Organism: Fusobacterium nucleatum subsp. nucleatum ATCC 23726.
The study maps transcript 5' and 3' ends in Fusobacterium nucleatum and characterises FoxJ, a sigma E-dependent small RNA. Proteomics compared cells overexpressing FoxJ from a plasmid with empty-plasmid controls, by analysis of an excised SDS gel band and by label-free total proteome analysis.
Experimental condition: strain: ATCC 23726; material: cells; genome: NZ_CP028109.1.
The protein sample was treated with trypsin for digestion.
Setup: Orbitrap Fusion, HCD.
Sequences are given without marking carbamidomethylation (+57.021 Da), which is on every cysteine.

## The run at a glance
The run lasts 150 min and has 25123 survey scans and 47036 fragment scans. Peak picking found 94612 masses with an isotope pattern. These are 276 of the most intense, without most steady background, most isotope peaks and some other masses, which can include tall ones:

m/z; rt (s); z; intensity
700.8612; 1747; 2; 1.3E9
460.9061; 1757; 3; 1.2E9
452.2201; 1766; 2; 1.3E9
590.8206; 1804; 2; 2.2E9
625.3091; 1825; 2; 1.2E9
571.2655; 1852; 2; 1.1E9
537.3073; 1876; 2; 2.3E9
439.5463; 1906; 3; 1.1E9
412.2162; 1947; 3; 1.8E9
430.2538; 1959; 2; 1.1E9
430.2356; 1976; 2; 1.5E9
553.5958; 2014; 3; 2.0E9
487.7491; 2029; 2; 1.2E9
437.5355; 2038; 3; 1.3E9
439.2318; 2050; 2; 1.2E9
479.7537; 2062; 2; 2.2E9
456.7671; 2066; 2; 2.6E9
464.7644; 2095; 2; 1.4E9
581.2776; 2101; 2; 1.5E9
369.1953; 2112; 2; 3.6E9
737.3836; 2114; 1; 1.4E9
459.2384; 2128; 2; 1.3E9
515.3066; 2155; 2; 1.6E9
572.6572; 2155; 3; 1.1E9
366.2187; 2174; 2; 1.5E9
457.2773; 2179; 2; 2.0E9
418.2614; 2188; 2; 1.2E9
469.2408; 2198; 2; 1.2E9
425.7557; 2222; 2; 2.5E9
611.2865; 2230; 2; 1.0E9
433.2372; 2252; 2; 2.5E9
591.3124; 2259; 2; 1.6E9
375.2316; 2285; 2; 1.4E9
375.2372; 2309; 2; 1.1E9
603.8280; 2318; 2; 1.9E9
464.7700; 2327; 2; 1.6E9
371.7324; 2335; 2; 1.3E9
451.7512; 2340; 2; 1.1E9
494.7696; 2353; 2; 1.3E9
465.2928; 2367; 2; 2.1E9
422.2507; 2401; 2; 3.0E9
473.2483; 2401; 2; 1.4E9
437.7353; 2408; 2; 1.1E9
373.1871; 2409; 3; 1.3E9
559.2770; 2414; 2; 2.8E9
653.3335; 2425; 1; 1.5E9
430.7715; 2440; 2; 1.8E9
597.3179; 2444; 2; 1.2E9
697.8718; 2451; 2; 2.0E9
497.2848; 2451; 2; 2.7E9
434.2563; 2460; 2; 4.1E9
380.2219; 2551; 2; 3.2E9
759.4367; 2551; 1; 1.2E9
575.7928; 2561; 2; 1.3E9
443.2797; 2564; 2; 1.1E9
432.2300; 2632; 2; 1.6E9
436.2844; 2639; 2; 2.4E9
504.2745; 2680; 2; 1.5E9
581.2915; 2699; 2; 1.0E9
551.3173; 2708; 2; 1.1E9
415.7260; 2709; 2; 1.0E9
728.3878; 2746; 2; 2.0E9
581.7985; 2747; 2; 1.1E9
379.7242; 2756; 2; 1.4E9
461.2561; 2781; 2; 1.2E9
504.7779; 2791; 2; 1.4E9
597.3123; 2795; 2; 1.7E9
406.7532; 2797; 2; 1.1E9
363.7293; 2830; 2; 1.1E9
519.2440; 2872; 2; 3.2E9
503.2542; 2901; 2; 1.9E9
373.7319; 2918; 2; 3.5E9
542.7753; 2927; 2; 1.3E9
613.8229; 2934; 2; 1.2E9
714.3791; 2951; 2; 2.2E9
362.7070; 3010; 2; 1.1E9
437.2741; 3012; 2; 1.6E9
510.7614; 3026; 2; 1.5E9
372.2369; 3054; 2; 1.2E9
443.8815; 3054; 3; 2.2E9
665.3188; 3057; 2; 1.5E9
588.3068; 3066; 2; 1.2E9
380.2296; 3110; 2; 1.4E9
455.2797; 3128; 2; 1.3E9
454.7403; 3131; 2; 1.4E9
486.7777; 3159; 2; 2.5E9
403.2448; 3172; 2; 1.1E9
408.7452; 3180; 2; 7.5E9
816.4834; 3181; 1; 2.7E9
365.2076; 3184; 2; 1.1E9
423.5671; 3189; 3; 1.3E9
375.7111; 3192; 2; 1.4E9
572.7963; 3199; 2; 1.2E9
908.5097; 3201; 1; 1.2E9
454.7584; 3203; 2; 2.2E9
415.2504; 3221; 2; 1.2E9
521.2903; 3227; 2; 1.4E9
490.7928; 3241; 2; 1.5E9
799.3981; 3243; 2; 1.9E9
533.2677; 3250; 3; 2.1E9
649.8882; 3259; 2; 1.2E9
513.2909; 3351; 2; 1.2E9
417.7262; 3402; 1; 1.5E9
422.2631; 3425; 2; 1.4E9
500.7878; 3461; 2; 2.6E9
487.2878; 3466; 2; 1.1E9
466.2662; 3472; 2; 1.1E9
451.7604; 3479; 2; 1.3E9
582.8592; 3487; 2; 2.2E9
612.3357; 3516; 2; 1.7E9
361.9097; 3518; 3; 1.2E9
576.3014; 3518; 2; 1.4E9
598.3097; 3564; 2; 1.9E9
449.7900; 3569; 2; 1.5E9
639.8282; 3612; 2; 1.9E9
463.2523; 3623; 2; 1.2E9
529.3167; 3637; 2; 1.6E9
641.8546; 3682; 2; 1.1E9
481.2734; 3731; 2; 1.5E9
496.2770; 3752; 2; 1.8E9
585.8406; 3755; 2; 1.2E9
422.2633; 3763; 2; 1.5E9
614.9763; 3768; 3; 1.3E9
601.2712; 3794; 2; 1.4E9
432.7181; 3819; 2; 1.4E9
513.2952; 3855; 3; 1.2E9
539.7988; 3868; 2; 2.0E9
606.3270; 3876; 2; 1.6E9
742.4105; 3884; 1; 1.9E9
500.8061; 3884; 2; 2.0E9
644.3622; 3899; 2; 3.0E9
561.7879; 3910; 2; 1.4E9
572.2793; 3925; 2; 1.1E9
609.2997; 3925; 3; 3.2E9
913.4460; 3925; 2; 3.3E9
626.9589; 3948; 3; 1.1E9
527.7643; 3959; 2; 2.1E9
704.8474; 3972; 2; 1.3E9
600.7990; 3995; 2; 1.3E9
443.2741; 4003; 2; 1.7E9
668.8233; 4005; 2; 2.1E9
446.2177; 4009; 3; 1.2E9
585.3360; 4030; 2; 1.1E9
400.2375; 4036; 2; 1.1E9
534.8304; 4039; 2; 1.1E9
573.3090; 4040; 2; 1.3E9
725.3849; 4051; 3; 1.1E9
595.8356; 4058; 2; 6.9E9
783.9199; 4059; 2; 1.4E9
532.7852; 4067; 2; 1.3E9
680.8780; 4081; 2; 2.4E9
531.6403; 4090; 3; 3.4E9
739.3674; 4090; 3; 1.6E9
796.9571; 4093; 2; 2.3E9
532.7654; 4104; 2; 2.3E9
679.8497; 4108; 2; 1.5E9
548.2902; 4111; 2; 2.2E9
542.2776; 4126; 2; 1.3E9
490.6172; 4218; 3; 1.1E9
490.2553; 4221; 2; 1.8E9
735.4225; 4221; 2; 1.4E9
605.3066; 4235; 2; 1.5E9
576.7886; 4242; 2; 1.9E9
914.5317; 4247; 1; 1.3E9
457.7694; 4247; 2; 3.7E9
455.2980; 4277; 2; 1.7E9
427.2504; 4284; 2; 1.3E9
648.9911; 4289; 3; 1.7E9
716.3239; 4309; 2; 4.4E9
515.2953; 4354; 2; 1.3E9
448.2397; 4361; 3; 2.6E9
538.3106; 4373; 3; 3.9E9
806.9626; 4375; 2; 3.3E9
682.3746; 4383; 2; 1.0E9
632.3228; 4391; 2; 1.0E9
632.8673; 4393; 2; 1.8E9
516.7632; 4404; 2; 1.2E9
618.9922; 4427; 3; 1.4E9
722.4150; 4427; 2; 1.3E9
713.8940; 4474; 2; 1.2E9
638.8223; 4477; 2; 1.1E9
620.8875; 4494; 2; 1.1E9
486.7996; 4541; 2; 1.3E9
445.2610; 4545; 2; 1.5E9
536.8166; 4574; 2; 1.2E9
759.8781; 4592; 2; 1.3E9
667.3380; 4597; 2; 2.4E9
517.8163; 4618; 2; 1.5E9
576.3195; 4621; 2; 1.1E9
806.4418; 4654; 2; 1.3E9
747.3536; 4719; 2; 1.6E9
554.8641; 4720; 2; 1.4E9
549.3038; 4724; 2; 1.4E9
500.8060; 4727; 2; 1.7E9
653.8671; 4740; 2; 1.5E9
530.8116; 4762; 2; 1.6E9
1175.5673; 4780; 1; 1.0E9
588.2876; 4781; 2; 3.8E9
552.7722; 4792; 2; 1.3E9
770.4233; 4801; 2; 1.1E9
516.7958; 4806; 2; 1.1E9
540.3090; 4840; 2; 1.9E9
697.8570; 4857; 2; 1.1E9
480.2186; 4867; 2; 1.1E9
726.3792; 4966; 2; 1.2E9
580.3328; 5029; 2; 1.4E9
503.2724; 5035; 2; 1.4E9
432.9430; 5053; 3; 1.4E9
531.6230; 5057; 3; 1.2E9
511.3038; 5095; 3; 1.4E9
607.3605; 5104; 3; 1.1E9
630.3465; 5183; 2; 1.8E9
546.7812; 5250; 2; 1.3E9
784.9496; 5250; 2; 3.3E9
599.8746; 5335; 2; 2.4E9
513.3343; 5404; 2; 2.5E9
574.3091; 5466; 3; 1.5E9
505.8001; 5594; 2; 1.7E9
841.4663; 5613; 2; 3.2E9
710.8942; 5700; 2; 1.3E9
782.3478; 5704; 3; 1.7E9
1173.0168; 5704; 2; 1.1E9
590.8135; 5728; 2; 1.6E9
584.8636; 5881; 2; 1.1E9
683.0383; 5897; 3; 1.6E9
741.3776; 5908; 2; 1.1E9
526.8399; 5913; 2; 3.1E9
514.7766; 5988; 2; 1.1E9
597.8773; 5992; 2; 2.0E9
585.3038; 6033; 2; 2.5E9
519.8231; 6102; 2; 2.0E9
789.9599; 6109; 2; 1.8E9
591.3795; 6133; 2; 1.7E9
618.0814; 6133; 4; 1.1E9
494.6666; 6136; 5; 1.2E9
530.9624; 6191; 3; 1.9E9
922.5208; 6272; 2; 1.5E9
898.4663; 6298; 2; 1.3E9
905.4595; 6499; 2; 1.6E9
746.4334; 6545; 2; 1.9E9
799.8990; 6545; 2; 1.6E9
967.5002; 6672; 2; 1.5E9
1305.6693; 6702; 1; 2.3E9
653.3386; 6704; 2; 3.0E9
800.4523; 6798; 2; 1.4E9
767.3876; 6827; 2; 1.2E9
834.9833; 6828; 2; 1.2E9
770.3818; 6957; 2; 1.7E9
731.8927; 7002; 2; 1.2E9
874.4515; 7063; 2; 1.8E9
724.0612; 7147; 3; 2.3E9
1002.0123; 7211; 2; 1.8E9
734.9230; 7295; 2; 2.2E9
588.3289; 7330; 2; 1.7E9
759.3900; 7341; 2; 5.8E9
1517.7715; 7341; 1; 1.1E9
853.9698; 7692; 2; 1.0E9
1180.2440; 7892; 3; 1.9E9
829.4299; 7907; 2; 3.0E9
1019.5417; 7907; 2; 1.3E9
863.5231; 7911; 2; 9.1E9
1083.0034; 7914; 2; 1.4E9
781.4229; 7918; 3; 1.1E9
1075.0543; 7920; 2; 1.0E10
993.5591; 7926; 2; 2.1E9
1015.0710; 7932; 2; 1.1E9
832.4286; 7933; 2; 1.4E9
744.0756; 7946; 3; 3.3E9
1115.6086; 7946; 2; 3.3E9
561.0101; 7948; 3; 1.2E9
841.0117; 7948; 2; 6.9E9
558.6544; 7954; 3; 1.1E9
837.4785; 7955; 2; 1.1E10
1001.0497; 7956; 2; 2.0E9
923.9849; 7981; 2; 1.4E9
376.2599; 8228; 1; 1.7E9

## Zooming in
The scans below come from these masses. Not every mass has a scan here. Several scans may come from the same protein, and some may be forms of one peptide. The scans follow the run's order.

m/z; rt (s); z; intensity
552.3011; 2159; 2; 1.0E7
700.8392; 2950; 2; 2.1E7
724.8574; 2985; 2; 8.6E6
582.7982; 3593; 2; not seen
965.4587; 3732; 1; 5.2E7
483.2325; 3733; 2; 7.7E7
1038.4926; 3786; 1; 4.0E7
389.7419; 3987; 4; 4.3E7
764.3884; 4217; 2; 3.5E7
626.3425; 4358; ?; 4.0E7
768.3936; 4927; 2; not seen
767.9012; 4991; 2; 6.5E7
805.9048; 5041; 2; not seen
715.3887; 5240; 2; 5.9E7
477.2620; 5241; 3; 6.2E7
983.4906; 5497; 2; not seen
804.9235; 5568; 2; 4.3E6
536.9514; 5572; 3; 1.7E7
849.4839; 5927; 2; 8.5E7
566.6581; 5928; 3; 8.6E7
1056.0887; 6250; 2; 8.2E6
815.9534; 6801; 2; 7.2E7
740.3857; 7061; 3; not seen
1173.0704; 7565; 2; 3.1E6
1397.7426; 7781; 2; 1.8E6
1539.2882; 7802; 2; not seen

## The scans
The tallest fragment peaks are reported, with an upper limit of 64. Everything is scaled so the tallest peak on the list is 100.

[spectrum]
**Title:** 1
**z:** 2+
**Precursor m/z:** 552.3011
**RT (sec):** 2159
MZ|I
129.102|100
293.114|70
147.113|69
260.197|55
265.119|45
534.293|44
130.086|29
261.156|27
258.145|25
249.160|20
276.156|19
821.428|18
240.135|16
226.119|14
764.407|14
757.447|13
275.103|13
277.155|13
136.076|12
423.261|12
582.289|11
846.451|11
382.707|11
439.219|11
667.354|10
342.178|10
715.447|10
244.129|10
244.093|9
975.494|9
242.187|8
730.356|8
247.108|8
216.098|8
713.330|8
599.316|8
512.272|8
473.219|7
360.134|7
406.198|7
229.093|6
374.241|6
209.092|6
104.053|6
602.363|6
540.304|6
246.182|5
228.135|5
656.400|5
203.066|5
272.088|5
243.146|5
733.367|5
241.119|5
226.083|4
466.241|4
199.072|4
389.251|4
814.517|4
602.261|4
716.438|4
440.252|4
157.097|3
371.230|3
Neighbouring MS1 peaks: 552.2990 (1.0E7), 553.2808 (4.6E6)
Sequence: KELNNMINK
Probability correct: 90%
From: DNA polymerase III, beta subunit (dnaN, D5RAM5)
Assignments: 104.053 (M immonium) | 129.102 (y1-18) | 130.086 (y1-17) | 147.113 (y1) | 240.135 (b2-18) | 241.119 (b2-17) | 243.146 (y2-18) | 244.129 (y2-17) | 258.145 (b2) | 261.156 (y2) | 342.178 (internal LNN) | 360.134 (internal NNM) | 371.230 (b3) | 374.241 (y3) | 473.219 (internal LNNM) | 582.289 (b5-17) | 599.316 (b5) | 713.330 (b6-17) | 730.356 (b6) | 733.367 (y6) | 846.451 (y7) | 975.494 (y8)

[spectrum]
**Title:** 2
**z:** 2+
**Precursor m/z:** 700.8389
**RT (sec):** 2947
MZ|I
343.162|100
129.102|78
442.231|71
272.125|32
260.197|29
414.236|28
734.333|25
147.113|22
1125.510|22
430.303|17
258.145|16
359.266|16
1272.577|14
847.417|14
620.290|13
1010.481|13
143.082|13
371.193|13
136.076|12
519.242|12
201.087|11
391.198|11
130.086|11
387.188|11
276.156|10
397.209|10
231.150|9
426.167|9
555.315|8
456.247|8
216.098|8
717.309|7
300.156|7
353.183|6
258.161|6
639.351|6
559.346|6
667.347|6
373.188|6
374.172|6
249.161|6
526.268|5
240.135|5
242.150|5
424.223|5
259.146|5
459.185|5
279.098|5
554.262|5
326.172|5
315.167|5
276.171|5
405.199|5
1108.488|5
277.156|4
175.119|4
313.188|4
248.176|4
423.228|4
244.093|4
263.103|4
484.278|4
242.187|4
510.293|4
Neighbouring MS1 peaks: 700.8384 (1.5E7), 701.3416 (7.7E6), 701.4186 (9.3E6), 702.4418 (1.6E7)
Sequence: KFDYINTNEEK
Probability correct: 99%
From: Riboflavin biosynthesis protein (ribF, D5RBN4)
Assignments: 129.102 (y1-18) | 130.086 (y1-17) | 136.076 (Y immonium) | 147.113 (y1) | 248.176 (a2) | 258.145 (y2-18) | 258.161 (b2-18) | 259.146 (b2-17) | 276.156 (y2) | 276.171 (b2) | 373.188 (b3-18) | 374.172 (b3-17) | 387.188 (y3-18) | 391.198 (b3) | 405.199 (y3) | 426.167 (internal FDY) | 459.185 (internal NTNE) | 519.242 (y4) | 526.268 (a4) | 554.262 (b4) | 620.290 (y5) | 639.351 (a5) | 667.347 (b5) | 717.309 (y6-17) | 734.333 (y6) | 847.417 (y7) | 1010.481 (y8) | 1108.488 (b9-17) | 1272.577 (y10)

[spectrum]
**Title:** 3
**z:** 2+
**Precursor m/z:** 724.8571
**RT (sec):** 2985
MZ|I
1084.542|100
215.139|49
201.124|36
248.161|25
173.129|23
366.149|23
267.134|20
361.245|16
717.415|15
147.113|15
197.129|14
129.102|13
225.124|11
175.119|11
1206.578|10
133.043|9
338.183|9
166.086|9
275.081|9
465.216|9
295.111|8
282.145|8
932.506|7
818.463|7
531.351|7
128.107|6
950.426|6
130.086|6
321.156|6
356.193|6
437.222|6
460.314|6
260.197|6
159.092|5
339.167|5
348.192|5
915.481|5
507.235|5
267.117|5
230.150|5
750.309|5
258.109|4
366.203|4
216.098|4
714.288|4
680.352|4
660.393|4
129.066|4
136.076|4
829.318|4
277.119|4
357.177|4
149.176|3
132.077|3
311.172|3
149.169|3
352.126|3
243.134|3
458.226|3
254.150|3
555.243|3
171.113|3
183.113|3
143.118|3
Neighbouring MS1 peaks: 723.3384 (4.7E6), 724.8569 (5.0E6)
Sequence: EIGGCNTGEAVITK
Probability correct: 99%
From: Uncharacterized protein FN1951 (FN1951, Q8RHQ2)
Assignments: 129.102 (y1-18) | 130.086 (y1-17) | 133.043 (C(cam) immonium) | 147.113 (y1) | 215.139 (a2) | 225.124 (b2-18) | 230.150 (y2-18) | 243.134 (b2) | 248.161 (y2) | 258.109 (internal GEA) | 275.081 (internal GGC) | 282.145 (b3-18) | 339.167 (b4-18) | 357.177 (b4) | 361.245 (y3) | 460.314 (y4) | 531.351 (y5) | 660.393 (y6) | 714.288 (b7-18) | 717.415 (y7) | 818.463 (y8) | 915.481 (y9-17) | 932.506 (y9) | 1206.578 (y12)

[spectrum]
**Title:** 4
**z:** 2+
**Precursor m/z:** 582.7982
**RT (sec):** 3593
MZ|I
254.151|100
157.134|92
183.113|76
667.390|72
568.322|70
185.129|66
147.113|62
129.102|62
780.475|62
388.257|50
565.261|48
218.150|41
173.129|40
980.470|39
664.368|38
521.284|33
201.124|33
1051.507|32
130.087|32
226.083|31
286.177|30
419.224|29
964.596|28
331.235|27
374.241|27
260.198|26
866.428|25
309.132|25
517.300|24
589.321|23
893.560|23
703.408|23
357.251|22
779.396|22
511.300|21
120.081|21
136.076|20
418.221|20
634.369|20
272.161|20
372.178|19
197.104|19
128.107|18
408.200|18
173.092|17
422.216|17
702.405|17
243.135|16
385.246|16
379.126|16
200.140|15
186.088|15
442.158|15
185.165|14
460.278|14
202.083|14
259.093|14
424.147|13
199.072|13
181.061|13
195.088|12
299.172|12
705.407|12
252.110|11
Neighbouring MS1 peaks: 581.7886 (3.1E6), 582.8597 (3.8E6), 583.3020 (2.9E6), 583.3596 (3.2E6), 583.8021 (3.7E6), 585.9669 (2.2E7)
Sequence: IANSDFEGAIK
Probability correct: 99%
From: Riboflavin biosynthesis protein (ribF, D5RBN4)
Assignments: 120.081 (F immonium) | 129.102 (y1-18) | 130.087 (y1-17) | 147.113 (y1) | 157.134 (a2) | 185.129 (b2) | 260.198 (y2) | 299.172 (b3) | 331.235 (y3) | 388.257 (y4) | 517.300 (y5) | 664.368 (y6) | 779.396 (y7) | 866.428 (y8) | 980.470 (y9) | 1051.507 (y10)

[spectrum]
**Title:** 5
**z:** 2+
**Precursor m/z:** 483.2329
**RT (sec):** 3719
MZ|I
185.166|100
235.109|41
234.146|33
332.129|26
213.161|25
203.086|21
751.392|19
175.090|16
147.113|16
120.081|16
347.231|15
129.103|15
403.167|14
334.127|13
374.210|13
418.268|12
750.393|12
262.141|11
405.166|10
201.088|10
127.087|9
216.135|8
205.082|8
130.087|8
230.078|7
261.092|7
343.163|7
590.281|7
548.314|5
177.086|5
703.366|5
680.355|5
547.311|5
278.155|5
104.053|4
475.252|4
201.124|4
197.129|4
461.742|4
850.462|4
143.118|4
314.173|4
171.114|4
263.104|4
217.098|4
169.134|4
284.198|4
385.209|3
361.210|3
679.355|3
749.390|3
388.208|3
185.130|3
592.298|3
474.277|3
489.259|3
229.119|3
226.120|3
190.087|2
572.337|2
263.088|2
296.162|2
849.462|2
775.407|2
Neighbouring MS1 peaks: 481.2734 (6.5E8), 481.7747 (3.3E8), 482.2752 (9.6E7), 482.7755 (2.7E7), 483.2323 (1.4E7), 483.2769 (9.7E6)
Sequence: DFIDNVDK
Probability correct: 99%
From: DNA polymerase III, beta subunit (dnaN, D5RAM5)
Assignments: 120.081 (F immonium) | 129.103 (y1-18) | 130.087 (y1-17) | 147.113 (y1) | 235.109 (a2) | 262.141 (y2) | 263.104 (b2) | 361.210 (y3) | 475.252 (y4) | 590.281 (y5) | 703.366 (y6)

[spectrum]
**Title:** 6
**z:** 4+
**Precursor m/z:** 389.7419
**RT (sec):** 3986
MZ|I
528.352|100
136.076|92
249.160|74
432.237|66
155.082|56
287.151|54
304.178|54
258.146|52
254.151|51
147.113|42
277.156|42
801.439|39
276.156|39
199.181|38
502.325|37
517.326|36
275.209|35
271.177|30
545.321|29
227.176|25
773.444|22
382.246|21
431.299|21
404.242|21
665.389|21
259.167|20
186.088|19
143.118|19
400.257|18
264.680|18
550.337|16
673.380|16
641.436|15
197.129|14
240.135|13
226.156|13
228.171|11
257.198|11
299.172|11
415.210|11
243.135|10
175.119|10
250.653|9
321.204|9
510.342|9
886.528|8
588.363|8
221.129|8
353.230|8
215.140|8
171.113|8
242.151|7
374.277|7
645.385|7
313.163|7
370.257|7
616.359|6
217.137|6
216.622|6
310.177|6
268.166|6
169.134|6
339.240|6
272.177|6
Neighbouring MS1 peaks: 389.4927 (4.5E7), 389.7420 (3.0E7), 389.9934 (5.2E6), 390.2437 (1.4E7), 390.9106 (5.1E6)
Sequence: not identified
Several fragments fit a peptide of similar m/z: FRQLAGAGLIPGVKK (4+), giving 147.113 (y1) | 275.209 (y2) | 304.178 (b2) | 374.277 (y3) | 431.299 (y4) | 432.237 (b3) | 528.352 (y5) | 545.321 (b4) | 616.359 (b5) | 641.436 (y6) | 673.380 (b6) | 801.439 (b8)

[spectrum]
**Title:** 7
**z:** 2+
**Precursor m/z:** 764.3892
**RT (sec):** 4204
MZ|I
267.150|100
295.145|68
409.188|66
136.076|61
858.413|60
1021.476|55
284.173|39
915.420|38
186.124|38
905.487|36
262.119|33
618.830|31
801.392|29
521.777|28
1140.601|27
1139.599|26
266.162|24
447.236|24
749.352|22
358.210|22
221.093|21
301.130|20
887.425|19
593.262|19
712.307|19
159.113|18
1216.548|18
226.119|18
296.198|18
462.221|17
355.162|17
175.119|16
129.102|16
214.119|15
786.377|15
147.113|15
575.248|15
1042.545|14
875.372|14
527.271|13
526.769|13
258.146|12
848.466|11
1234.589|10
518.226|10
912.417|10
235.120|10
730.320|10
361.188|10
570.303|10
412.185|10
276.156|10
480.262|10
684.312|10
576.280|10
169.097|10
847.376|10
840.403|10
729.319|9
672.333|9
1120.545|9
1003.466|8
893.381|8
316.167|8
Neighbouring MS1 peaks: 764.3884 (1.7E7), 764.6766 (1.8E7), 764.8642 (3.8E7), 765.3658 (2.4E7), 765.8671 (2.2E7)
Sequence: YGAPPHGGLAFGIDR
Probability correct: 99%
From: Aspartate--tRNA ligase (aspS, Q8RGJ4)
Assignments: 136.076 (Y immonium) | 175.119 (y1) | 221.093 (b2) | 521.777 (y10(2+)) | 570.303 (y11(2+)) | 618.830 (y12(2+)) | 848.466 (y8) | 905.487 (y9) | 1042.545 (y10) | 1139.599 (y11) | 1140.601 (y11 isotope)
Looks chimeric with: FFNVYGPQEYHK (2+), giving 147.113 (y1) | 284.173 (y2) | 295.145 (b2) | 409.188 (b3) | 447.236 (y3) | 576.280 (y4) | 801.392 (y6) | 858.413 (y7) | 1021.476 (y8) | 1120.545 (y9) | 1234.589 (y10)

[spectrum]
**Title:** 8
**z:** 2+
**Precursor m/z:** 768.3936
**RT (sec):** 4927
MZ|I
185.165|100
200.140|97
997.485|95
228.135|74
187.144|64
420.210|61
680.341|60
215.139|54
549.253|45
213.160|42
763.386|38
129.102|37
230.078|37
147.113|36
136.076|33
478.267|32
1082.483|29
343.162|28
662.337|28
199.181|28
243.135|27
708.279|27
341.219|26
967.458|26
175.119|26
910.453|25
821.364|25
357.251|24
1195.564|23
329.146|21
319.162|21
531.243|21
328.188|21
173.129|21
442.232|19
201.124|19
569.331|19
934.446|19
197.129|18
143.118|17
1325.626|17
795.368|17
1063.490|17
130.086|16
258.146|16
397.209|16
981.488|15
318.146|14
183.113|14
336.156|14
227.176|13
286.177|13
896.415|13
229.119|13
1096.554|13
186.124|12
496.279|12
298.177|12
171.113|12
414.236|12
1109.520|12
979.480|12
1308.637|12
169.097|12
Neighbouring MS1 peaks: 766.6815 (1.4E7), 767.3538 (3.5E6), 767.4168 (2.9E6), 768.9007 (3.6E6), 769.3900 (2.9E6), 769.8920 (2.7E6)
Sequence: NIIIDATN[+0.9840]SSSMLR
Probability correct: 99%
From: DNA polymerase III, beta subunit (dnaN, D5RAM5)
Assignments: 175.119 (y1) | 200.140 (a2) | 228.135 (b2) | 341.219 (b3) | 569.331 (b5) | 662.337 (y6-18) | 680.341 (y6) | 795.368 (y7) | 896.415 (y8) | 967.458 (y9) | 1082.483 (y10) | 1195.564 (y11)

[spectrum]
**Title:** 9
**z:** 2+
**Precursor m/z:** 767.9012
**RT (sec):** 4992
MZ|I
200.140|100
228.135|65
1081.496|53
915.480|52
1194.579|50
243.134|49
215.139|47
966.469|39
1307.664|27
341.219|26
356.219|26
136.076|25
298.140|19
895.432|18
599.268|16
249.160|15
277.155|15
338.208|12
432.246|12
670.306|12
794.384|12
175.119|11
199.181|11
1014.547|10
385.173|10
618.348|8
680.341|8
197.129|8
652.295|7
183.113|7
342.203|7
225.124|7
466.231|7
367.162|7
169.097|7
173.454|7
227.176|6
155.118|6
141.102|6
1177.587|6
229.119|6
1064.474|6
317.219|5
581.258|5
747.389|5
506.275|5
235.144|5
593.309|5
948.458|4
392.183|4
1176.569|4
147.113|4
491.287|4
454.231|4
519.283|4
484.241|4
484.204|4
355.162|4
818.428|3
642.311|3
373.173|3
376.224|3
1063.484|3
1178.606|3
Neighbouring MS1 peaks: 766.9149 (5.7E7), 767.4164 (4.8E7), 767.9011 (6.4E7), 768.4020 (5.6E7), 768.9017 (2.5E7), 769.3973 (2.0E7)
Against scan 8, this peptide measures about 0.98 Da lighter. The peaks in common include scan 8's b2, b3, y1 and y6. Moved by the same mass: that scan's y7 to 794.384, y8 to 895.432, y9 to 966.469, y10 to 1081.496, y11 to 1194.579.
Sequence: NIIIDATNSSSMLR
Probability correct: 99%
From: DNA polymerase III, beta subunit (dnaN, D5RAM5)
Assignments: 175.119 (y1) | 199.181 (internal II-28) | 200.140 (a2) | 227.176 (internal II) | 228.135 (b2) | 229.119 (internal ID) | 341.219 (b3) | 342.203 (internal IID) | 506.275 (y4) | 593.309 (y5) | 680.341 (y6) | 794.384 (y7) | 895.432 (y8) | 948.458 (y9-18) | 966.469 (y9) | 1063.484 (y10-18) | 1064.474 (y10-17) | 1081.496 (y10) | 1176.569 (y11-18) | 1194.579 (y11) | 1307.664 (y12)

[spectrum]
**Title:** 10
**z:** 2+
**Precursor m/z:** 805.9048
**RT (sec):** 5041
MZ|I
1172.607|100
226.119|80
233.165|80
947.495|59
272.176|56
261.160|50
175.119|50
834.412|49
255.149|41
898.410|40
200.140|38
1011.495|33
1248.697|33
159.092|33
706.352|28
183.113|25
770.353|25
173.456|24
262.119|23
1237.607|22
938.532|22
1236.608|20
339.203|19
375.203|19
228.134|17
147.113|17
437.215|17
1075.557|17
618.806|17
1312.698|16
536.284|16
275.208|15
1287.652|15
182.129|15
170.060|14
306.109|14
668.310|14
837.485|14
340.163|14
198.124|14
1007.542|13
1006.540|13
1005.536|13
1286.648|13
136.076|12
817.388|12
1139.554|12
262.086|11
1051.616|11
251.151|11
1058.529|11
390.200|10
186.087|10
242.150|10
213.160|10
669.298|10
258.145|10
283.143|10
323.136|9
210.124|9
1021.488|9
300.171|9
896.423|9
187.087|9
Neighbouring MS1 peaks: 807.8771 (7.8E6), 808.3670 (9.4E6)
Sequence: IFNPQIQSM[+15.9949]VFDR
Probability correct: 99%
From: Aspartate--tRNA ligase (aspS, Q8RGJ4)
Assignments: 175.119 (y1) | 233.165 (a2) | 261.160 (b2) | 339.203 (internal PQI) | 340.163 (internal NPQ) | 375.203 (b3) | 437.215 (y3) | 536.284 (y4) | 618.806 (y10(2+)) | 706.352 (y6-64) | 770.353 (y6) | 834.412 (y7-64) | 898.410 (y7) | 947.495 (y8-64) | 1011.495 (y8) | 1075.557 (y9-64) | 1139.554 (y9) | 1172.607 (y10-64) | 1236.608 (y10) | 1237.607 (y10 isotope) | 1286.648 (y11-64) | 1287.652 (y11-64 isotope)

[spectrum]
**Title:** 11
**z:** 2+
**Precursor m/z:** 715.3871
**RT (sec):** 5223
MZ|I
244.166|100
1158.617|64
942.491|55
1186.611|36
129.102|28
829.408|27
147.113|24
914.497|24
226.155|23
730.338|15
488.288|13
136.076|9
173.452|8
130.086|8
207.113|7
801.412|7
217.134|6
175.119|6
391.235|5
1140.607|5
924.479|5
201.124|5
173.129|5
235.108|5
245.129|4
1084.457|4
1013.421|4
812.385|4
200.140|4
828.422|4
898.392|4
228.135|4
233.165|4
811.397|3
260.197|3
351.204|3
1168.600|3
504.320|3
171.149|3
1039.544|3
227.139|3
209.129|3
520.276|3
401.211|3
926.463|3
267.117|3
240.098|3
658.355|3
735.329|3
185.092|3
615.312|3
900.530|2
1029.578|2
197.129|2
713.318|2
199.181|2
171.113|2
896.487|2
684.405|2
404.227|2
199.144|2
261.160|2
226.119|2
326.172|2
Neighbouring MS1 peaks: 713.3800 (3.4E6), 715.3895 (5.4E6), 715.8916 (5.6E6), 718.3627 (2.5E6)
Sequence: EESIRDVIPFPK
Probability correct: 99%
From: Aspartate--tRNA ligase (aspS, Q8RGJ4)
Assignments: 129.102 (y1-18) | 130.086 (y1-17) | 147.113 (y1) | 173.129 (internal SI-28) | 201.124 (internal SI) | 217.134 (internal PF-28) | 226.155 (y2-18) | 227.139 (y2-17) | 244.166 (y2) | 245.129 (internal PF) | 391.235 (y3) | 488.288 (y4) | 520.276 (b9(2+)) | 615.312 (b5) | 713.318 (b6-17) | 730.338 (b6) | 801.412 (a7) | 811.397 (b7-18) | 812.385 (b7-17) | 829.408 (b7) | 914.497 (a8) | 924.479 (b8-18) | 942.491 (b8) | 1039.544 (b9) | 1158.617 (a10) | 1168.600 (b10-18) | 1186.611 (b10)

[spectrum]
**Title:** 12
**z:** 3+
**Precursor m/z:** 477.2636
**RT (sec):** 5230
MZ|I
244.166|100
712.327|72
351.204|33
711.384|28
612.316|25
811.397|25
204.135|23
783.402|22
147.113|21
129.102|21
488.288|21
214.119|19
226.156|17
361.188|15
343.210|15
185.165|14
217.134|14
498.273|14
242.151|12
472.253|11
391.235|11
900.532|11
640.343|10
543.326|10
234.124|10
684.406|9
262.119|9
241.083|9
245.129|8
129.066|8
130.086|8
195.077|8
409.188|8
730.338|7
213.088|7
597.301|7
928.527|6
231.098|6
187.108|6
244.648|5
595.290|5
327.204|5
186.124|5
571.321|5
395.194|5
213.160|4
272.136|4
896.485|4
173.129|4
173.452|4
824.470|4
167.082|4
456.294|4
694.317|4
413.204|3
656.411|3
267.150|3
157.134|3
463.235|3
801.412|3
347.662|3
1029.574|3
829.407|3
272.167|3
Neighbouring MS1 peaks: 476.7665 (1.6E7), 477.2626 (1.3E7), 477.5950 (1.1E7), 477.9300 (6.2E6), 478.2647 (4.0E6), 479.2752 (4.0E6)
Same neutral mass as scan 11, at another charge and at about the same time. Recurring here: scan 11's b6, b7, y1, y2, y3 and y4.
Sequence: EESIRDVIPFPK
Probability correct: 99%
From: Aspartate--tRNA ligase (aspS, Q8RGJ4)
Assignments: 129.102 (y1-18) | 130.086 (y1-17) | 147.113 (y1) | 226.156 (y2-18) | 231.098 (a2) | 241.083 (b2-18) | 244.166 (y2) | 244.648 (y4(2+)) | 391.235 (y3) | 463.235 (b8-17(2+)) | 472.253 (internal SIRD) | 488.288 (y4) | 597.301 (b5-18) | 712.327 (b6-18) | 730.338 (b6) | 801.412 (a7) | 811.397 (b7-18) | 829.407 (b7)
Looks chimeric with: GAIVNFFGK (2+), giving 129.066 (b2) | 204.135 (y2) | 242.151 (b3) | 351.204 (y3) | 498.273 (y4) | 612.316 (y5) | 711.384 (y6) | 824.470 (y7)

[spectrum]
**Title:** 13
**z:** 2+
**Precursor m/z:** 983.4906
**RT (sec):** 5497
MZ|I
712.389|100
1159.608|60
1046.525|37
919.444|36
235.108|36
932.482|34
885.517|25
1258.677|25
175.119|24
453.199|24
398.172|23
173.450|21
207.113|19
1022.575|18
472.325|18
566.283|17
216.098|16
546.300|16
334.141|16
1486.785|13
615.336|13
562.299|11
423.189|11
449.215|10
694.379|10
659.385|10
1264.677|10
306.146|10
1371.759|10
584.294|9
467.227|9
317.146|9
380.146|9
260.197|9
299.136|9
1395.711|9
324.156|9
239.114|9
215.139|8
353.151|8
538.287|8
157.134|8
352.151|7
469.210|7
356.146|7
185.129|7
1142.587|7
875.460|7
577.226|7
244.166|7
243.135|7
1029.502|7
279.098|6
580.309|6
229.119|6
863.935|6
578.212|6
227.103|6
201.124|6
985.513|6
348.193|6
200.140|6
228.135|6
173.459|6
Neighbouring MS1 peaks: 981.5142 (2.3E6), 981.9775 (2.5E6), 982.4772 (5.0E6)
Sequence: TNTYDLVLNGSEIGGGSIR
Probability correct: 90%
From: Aspartate--tRNA ligase (aspS, Q8RGJ4)
Assignments: 175.119 (y1) | 216.098 (b2) | 228.135 (internal IGG) | 299.136 (b3-18) | 317.146 (b3) | 380.146 (internal TYD) | 546.300 (y6) | 577.226 (b5-18) | 578.212 (b5-17) | 580.309 (y12(2+)) | 659.385 (y7) | 875.460 (y9) | 932.482 (y10) | 1029.502 (y11-17) | 1046.525 (y11) | 1142.587 (y12-17) | 1159.608 (y12) | 1258.677 (y13) | 1371.759 (y14) | 1486.785 (y15)
Looks chimeric with: YAYAIEYDYVPPEEIK (2+), giving 235.108 (b2) | 260.197 (y2) | 398.172 (b3) | 469.210 (b4) | 615.336 (y5) | 712.389 (y6)

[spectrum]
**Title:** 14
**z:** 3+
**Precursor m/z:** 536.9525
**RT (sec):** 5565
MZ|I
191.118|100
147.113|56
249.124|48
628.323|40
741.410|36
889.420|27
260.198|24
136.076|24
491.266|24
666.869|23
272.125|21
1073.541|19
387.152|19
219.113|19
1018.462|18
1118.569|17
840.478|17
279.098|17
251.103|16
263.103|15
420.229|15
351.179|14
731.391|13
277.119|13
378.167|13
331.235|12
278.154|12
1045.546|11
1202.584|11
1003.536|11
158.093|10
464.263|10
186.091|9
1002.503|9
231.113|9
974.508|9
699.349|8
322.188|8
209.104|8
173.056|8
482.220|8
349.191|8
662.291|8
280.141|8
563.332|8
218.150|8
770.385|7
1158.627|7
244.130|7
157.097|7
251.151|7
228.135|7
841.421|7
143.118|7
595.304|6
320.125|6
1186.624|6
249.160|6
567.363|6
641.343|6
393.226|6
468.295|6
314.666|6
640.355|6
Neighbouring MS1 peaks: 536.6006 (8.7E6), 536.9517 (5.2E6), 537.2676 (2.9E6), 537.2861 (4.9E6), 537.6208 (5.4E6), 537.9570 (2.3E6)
Sequence: FEFNRDELNLALK
Probability correct: 90%
From: DNA polymerase III, beta subunit (dnaN, D5RAM5)
Assignments: 147.113 (y1) | 249.124 (a2) | 260.198 (y2) | 277.119 (b2) | 331.235 (y3) | 666.869 (y11(2+)) | 731.391 (y12(2+))

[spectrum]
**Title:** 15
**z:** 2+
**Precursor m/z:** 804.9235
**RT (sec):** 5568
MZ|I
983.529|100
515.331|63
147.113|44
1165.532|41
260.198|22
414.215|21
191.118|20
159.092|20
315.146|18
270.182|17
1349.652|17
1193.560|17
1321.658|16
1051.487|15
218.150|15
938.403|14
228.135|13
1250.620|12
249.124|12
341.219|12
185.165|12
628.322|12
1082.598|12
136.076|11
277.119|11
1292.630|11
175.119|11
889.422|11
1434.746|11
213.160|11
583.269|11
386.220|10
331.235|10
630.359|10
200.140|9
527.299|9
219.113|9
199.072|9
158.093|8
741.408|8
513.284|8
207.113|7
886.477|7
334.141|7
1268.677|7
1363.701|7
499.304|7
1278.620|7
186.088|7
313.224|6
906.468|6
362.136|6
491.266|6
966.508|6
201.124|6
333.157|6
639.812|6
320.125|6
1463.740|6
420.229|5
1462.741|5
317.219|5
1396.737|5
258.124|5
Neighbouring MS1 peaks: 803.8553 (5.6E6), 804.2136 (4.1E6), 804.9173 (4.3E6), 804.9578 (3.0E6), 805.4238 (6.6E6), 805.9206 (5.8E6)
Same neutral mass as scan 14, in a different charge state and at about the same time. The peaks in common include scan 14's b2, y1, y2 and y3.
Sequence: FEFNRDELNLALK
Probability correct: 99%
From: DNA polymerase III, beta subunit (dnaN, D5RAM5)
Assignments: 147.113 (y1) | 249.124 (a2) | 260.198 (y2) | 277.119 (b2) | 313.224 (y3-18) | 331.235 (y3) | 341.219 (internal LNL) | 583.269 (b9(2+)) | 639.812 (b10(2+)) | 938.403 (b7) | 1051.487 (b8) | 1165.532 (b9) | 1250.620 (a10) | 1278.620 (b10) | 1321.658 (a11) | 1349.652 (b11) | 1434.746 (a12) | 1462.741 (b12) | 1463.740 (b12 isotope)
Looks chimeric with: AFDGVDYVIHAAAMK (2+), giving 219.113 (b2) | 334.141 (b3) | 420.229 (y4) | 491.266 (y5) | 628.322 (y6) | 741.408 (y7)

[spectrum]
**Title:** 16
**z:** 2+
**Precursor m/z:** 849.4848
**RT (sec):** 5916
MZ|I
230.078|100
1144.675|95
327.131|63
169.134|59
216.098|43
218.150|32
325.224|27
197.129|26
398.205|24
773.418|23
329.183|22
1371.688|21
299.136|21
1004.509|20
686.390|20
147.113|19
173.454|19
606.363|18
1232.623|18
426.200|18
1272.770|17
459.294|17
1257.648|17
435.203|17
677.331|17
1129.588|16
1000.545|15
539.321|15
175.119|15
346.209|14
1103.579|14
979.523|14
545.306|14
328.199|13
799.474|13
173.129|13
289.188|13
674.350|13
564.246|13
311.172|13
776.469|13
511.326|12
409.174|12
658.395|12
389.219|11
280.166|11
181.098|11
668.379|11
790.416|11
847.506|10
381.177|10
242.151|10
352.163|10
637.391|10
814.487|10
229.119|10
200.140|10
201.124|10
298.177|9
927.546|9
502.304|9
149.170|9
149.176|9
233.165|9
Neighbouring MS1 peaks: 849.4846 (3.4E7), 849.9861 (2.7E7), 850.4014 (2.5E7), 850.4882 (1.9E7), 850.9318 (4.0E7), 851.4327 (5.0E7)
Sequence: DNPVKPSLAGLFIQAK
Probability correct: 99%
From: DNA polymerase III, beta subunit (dnaN, D5RAM5)
Assignments: 147.113 (y1) | 169.134 (internal PV-28) | 197.129 (internal PV) | 200.140 (y2-18) | 201.124 (y2-17) | 218.150 (y2) | 230.078 (b2) | 242.151 (internal IQ) | 280.166 (internal PSL-18) | 298.177 (internal PSL) | 299.136 (a3) | 311.172 (internal NPV) | 325.224 (internal PVK) | 327.131 (b3) | 328.199 (y3-18) | 329.183 (y3-17) | 346.209 (y3) | 389.219 (internal FIQ) | 398.205 (a4) | 409.174 (b4-17) | 426.200 (b4) | 459.294 (y4) | 502.304 (internal LFIQ) | 539.321 (internal PSLAGL) | 606.363 (y5) | 776.469 (y7) | 847.506 (y8) | 979.523 (b10) | 1144.675 (y11) | 1272.770 (y12)
Looks chimeric with: TNINGAENIVEAAIDR (2+), giving 175.119 (y1) | 216.098 (b2) | 545.306 (y5) | 674.350 (y6) | 773.418 (y7) | 1000.545 (y9) | 1129.588 (y10) | 1257.648 (y12) | 1371.688 (y13)

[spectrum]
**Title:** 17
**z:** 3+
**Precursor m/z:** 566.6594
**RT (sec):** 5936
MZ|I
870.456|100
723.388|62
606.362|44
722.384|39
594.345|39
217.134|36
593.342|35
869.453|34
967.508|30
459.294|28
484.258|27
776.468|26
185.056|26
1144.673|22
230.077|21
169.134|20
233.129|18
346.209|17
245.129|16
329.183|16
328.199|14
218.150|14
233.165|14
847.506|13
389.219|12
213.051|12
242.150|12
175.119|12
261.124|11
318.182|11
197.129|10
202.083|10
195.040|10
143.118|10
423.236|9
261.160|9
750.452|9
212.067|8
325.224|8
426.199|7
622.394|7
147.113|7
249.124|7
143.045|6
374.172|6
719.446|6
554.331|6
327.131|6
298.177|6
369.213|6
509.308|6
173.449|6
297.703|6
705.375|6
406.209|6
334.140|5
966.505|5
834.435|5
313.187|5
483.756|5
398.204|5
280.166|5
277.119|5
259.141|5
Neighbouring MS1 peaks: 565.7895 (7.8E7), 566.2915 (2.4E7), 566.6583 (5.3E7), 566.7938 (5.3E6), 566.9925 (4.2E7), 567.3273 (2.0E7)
The same neutral mass as scan 16, at another charge and at about the same time. Shared peaks include scan 16's y1, y2, y3, y4, y5, y7, y8 and y11.
Sequence: DNPVKPSLAGLFIQAK
Probability correct: 99%
From: DNA polymerase III, beta subunit (dnaN, D5RAM5)
Assignments: 147.113 (y1) | 202.083 (a2) | 212.067 (b2-18) | 213.051 (b2-17) | 218.150 (y2) | 230.077 (b2) | 242.150 (internal LAG) | 280.166 (internal PSL-18) | 298.177 (internal PSL) | 313.187 (internal KPS) | 318.182 (internal GLF) | 325.224 (internal PVK) | 327.131 (b3) | 328.199 (y3-18) | 329.183 (y3-17) | 346.209 (y3) | 369.213 (internal PSLA) | 389.219 (internal FIQ) | 398.204 (a4) | 426.199 (b4) | 459.294 (y4) | 509.308 (internal PVKPS) | 606.362 (y5) | 622.394 (internal PVKPSL) | 719.446 (y6) | 776.468 (y7) | 834.435 (b8-17) | 847.506 (y8) | 1144.673 (y11)
Looks chimeric with: YPFEGIFTR (2+), giving 175.119 (y1) | 261.124 (b2) | 423.236 (y3) | 593.342 (y5) | 722.384 (y6) | 869.453 (y7) | 966.505 (y8)

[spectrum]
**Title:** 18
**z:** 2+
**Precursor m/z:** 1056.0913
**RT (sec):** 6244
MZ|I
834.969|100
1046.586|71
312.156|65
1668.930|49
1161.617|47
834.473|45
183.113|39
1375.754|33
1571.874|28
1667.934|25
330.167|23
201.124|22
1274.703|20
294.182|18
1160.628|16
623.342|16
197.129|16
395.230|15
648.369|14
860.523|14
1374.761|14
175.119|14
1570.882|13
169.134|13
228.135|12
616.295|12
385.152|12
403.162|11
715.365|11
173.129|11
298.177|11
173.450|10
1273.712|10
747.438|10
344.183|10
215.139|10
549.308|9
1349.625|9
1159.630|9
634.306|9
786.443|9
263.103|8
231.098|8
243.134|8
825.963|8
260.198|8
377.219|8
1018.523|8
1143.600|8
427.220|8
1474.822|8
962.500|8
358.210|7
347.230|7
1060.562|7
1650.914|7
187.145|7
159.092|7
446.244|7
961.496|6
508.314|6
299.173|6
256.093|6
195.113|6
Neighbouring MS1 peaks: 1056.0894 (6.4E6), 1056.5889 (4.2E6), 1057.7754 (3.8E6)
Sequence: VTELPPVTLDGELVSSSVIR
Probability correct: 90%
From: Riboflavin biosynthesis protein (ribF, D5RBN4) (or a close relative)
Assignments: 169.134 (internal PV-28) | 173.129 (a2) | 175.119 (y1) | 183.113 (b2-18) | 187.145 (internal TL-28) | 195.113 (internal PP) | 197.129 (internal PV) | 201.124 (b2) | 215.139 (internal TL) | 231.098 (internal TE) | 243.134 (internal EL) | 294.182 (internal PPV) | 298.177 (internal PVT) | 312.156 (b3-18) | 330.167 (b3) | 344.183 (internal TEL) | 395.230 (internal PPVT) | 508.314 (internal PPVTL) | 623.342 (internal PPVTLD) | 648.369 (y6) | 747.438 (y7) | 786.443 (y15(2+)) | 825.963 (y16-18(2+)) | 834.969 (y16(2+)) | 860.523 (y8) | 1046.586 (y10) | 1143.600 (y11-18) | 1161.617 (y11) | 1274.703 (y12) | 1375.754 (y13) | 1474.822 (y14) | 1571.874 (y15) | 1650.914 (y16-18) | 1668.930 (y16)

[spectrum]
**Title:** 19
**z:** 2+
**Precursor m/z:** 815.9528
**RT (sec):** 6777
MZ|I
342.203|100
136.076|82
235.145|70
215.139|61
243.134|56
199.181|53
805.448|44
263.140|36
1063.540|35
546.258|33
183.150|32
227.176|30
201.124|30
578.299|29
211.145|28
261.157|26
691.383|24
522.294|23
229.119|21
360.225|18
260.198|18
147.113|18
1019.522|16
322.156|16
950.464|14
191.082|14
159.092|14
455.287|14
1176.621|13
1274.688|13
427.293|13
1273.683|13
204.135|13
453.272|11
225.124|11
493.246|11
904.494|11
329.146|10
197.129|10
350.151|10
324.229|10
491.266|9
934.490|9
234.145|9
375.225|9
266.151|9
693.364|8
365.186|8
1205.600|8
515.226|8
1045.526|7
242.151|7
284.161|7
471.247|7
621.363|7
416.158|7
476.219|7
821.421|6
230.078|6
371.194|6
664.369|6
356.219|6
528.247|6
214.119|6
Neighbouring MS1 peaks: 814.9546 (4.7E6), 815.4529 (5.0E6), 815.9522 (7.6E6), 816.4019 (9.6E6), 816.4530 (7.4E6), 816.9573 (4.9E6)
Sequence: IIDLIEEPSVFDIK
Probability correct: 99%
From: Uncharacterized protein (HMPREF0397_0275, D5RAP0)
Assignments: 147.113 (y1) | 199.181 (a2) | 227.176 (b2) | 260.198 (y2) | 266.151 (internal PSV-18) | 284.161 (internal PSV) | 342.203 (b3) | 356.219 (internal LIE) | 375.225 (y3) | 427.293 (a4) | 455.287 (b4) | 471.247 (internal DLIE) | 522.294 (y4) | 546.258 (internal PSVFD) | 621.363 (y5) | 805.448 (y7) | 934.490 (y8) | 1045.526 (y9-18) | 1063.540 (y9) | 1176.621 (y10)
Looks chimeric with: YVYWDNVISMVGGK (2+), giving 204.135 (y2) | 261.157 (y3) | 263.140 (b2) | 360.225 (y4) | 491.266 (y5) | 578.299 (y6) | 691.383 (y7) | 904.494 (y9) | 1019.522 (y10) | 1205.600 (y11)

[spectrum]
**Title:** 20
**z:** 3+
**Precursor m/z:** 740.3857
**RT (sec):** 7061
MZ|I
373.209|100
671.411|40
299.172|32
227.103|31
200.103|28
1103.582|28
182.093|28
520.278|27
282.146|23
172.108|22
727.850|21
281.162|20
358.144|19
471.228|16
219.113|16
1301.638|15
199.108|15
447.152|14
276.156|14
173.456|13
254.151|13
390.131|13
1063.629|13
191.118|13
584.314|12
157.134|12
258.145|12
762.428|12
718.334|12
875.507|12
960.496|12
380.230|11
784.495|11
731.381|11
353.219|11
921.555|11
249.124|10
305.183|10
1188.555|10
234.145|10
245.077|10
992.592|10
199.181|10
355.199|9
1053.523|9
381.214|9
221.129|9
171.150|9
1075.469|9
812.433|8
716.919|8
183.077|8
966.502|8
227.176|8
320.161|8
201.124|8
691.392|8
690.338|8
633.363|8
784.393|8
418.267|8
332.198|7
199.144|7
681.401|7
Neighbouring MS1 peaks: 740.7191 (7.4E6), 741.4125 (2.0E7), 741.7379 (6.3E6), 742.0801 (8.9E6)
Sequence: QAVVFTFANHPMEILFPEK picked at isotope +1
Probability correct: 90%
From: Riboflavin biosynthesis protein (ribF, D5RBN4)
Assignments: 171.150 (internal VV-28) | 172.108 (a2) | 182.093 (b2-18) | 183.077 (b2-17) | 191.118 (internal FA-28) | 199.108 (internal PE-28) | 199.144 (internal VV) | 199.181 (internal IL-28) | 200.103 (b2) | 219.113 (internal FA) | 221.129 (internal FT-28) | 227.103 (internal PE) | 227.176 (internal IL) | 249.124 (internal FT) | 258.145 (y2-18) | 276.156 (y2) | 281.162 (b3-18) | 282.146 (b3-17) | 299.172 (b3) | 320.161 (internal TFA) | 355.199 (y3-18) | 358.144 (internal PME) | 373.209 (y3) | 380.230 (b4-18) | 381.214 (b4-17) | 471.228 (internal PMEI) | 520.278 (y4) | 584.314 (internal PMEIL) | 633.363 (y5) | 727.850 (b13-18(2+)) | 731.381 (internal PMEILF) | 784.393 (b14-18(2+)) | 960.496 (y16(2+)) | 1103.582 (y9)

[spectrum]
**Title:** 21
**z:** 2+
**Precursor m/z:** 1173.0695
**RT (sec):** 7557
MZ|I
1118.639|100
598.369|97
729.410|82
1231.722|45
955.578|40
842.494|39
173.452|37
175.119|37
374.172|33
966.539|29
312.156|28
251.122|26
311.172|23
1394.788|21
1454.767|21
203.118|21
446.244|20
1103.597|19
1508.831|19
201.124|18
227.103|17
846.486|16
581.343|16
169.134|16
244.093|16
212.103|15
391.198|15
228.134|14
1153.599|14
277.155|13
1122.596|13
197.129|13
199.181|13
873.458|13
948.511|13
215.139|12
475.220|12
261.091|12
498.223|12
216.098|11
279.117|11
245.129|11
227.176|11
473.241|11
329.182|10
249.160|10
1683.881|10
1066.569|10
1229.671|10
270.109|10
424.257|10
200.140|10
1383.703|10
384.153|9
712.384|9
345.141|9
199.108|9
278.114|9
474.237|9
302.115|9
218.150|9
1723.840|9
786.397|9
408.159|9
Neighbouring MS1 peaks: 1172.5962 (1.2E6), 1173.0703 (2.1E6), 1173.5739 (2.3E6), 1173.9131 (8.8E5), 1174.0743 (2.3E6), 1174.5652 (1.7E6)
Sequence: FMEEGNENYIYLIMPVNIR
Probability correct: 99%
From: DNA polymerase III, beta subunit (dnaN, D5RAM5)
Assignments: 169.134 (internal PV-28) | 175.119 (y1) | 197.129 (internal PV) | 199.181 (internal LI-28) | 200.140 (internal NI-28) | 216.098 (internal NE-28) | 227.176 (internal LI) | 228.134 (internal NI) | 244.093 (internal NE) | 249.160 (internal YI-28) | 251.122 (a2) | 261.091 (internal ME) | 277.155 (internal YI) | 278.114 (internal NY) | 279.117 (b2) | 311.172 (internal PVN) | 391.198 (internal NYI) | 408.159 (b3) | 424.257 (internal PVNI) | 581.343 (y5-17) | 598.369 (y5) | 712.384 (y6-17) | 729.410 (y6) | 842.494 (y7) | 955.578 (y8) | 1118.639 (y9) | 1231.722 (y10) | 1394.788 (y11) | 1508.831 (y12)

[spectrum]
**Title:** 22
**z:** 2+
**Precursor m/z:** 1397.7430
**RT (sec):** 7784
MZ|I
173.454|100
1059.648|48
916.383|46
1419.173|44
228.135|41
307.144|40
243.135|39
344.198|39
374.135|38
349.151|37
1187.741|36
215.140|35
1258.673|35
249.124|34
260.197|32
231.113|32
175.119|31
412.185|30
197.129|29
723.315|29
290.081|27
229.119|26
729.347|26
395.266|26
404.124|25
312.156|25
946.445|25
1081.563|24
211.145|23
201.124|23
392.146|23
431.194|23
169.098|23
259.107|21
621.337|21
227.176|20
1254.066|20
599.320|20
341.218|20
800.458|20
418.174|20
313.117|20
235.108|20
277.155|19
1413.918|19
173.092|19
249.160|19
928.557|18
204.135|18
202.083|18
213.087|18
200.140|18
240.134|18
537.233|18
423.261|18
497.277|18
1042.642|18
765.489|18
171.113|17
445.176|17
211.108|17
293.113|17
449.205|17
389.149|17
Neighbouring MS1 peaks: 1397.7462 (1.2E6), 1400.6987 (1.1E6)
Sequence: YANCEIESEGQVLIKPALLLEYIK picked at isotope +1
Probability correct: 80%
From: DNA polymerase III, beta subunit (dnaN, D5RAM5), if the peptide is right
Assignments: 235.108 (b2) | 260.197 (y2) | 349.151 (b3) | 423.261 (y3) | 1059.648 (y9) | 1187.741 (y10) | 1413.918 (y12)

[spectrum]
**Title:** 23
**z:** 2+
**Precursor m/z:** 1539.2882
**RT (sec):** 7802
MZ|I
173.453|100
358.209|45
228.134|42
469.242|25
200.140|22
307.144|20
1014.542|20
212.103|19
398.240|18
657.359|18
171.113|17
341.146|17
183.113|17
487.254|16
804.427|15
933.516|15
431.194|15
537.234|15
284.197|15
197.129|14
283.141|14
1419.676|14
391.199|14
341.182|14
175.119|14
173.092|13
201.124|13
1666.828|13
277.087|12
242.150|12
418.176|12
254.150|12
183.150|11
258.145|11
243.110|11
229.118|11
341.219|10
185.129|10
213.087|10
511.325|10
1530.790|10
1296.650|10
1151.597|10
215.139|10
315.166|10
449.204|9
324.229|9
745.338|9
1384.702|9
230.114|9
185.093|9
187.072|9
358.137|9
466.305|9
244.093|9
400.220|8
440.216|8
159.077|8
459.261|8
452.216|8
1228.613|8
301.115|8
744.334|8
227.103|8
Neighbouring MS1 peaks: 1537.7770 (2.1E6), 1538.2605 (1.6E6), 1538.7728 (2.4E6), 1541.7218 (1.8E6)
Sequence: unknown
Several fragments fit a peptide of similar m/z: AVLNIYNLAGEQTGTVEVNDAVFGIEPNK (2+), giving 171.113 (b2) | 284.197 (b3) | 358.209 (y3) | 398.240 (b4) | 487.254 (y4) | 511.325 (b5) | 657.359 (y6) | 804.427 (y7) | 1530.790 (y14)

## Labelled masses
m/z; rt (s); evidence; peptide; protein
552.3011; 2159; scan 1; KELNNMINK; dnaN
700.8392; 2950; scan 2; KFDYINTNEEK; ribF
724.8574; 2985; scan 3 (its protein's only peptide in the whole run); EIGGCNTGEAVITK; FN1951 (rests on one peptide)
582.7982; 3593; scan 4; IANSDFEGAIK; ribF
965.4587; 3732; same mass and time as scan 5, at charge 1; DFIDNVDK; dnaN
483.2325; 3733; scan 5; DFIDNVDK; dnaN
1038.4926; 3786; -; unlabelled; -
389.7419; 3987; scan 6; unlabelled; -
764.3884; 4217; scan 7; YGAPPHGGLAFGIDR; aspS
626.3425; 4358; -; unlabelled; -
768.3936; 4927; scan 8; NIIIDATN[+0.9840]SSSMLR; dnaN
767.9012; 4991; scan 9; NIIIDATNSSSMLR; dnaN
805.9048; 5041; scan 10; IFNPQIQSM[+15.9949]VFDR; aspS
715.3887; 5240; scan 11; EESIRDVIPFPK; aspS
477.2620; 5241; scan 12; EESIRDVIPFPK; aspS
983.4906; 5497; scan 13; TNTYDLVLNGSEIGGGSIR; aspS
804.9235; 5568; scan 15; FEFNRDELNLALK; dnaN
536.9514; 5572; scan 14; FEFNRDELNLALK; dnaN
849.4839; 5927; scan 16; DNPVKPSLAGLFIQAK; dnaN
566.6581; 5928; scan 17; DNPVKPSLAGLFIQAK; dnaN
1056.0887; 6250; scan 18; VTELPPVTLDGELVSSSVIR; ribF (or a close relative)
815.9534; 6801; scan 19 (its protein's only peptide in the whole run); IIDLIEEPSVFDIK; Uncharacterized protein (D5RAP0) (rests on one peptide)
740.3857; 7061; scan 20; QAVVFTFANHPMEILFPEK picked at isotope +1; ribF
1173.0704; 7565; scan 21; FMEEGNENYIYLIMPVNIR; dnaN
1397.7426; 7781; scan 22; YANCEIESEGQVLIKPALLLEYIK picked at isotope +1 (uncertain); dnaN, if the peptide is right
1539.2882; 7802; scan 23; unlabelled; -

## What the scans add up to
- Scans 1, 5, 8, 9, 14, 15, 16, 17 and 21: 6 peptides of DNA polymerase III, beta subunit (dnaN, D5RAM5). These scans cover residues 23-38, 177-185, 251-263 and 323-363 of its 364 residues. Scan 22 may belong here too.
- Scans 2, 4, 18 and 20: 4 peptides of Riboflavin biosynthesis protein (ribF, D5RBN4). These scans cover residues 48-77, 149-168 and 171-181 of its 319 residues. 1 of the peptides could also come from a close relative.
- Scans 7, 10, 11, 12 and 13: 4 peptides of Aspartate--tRNA ligase (aspS, Q8RGJ4). These scans cover residues 476-507, 528-542 and 550-561 of its 592 residues.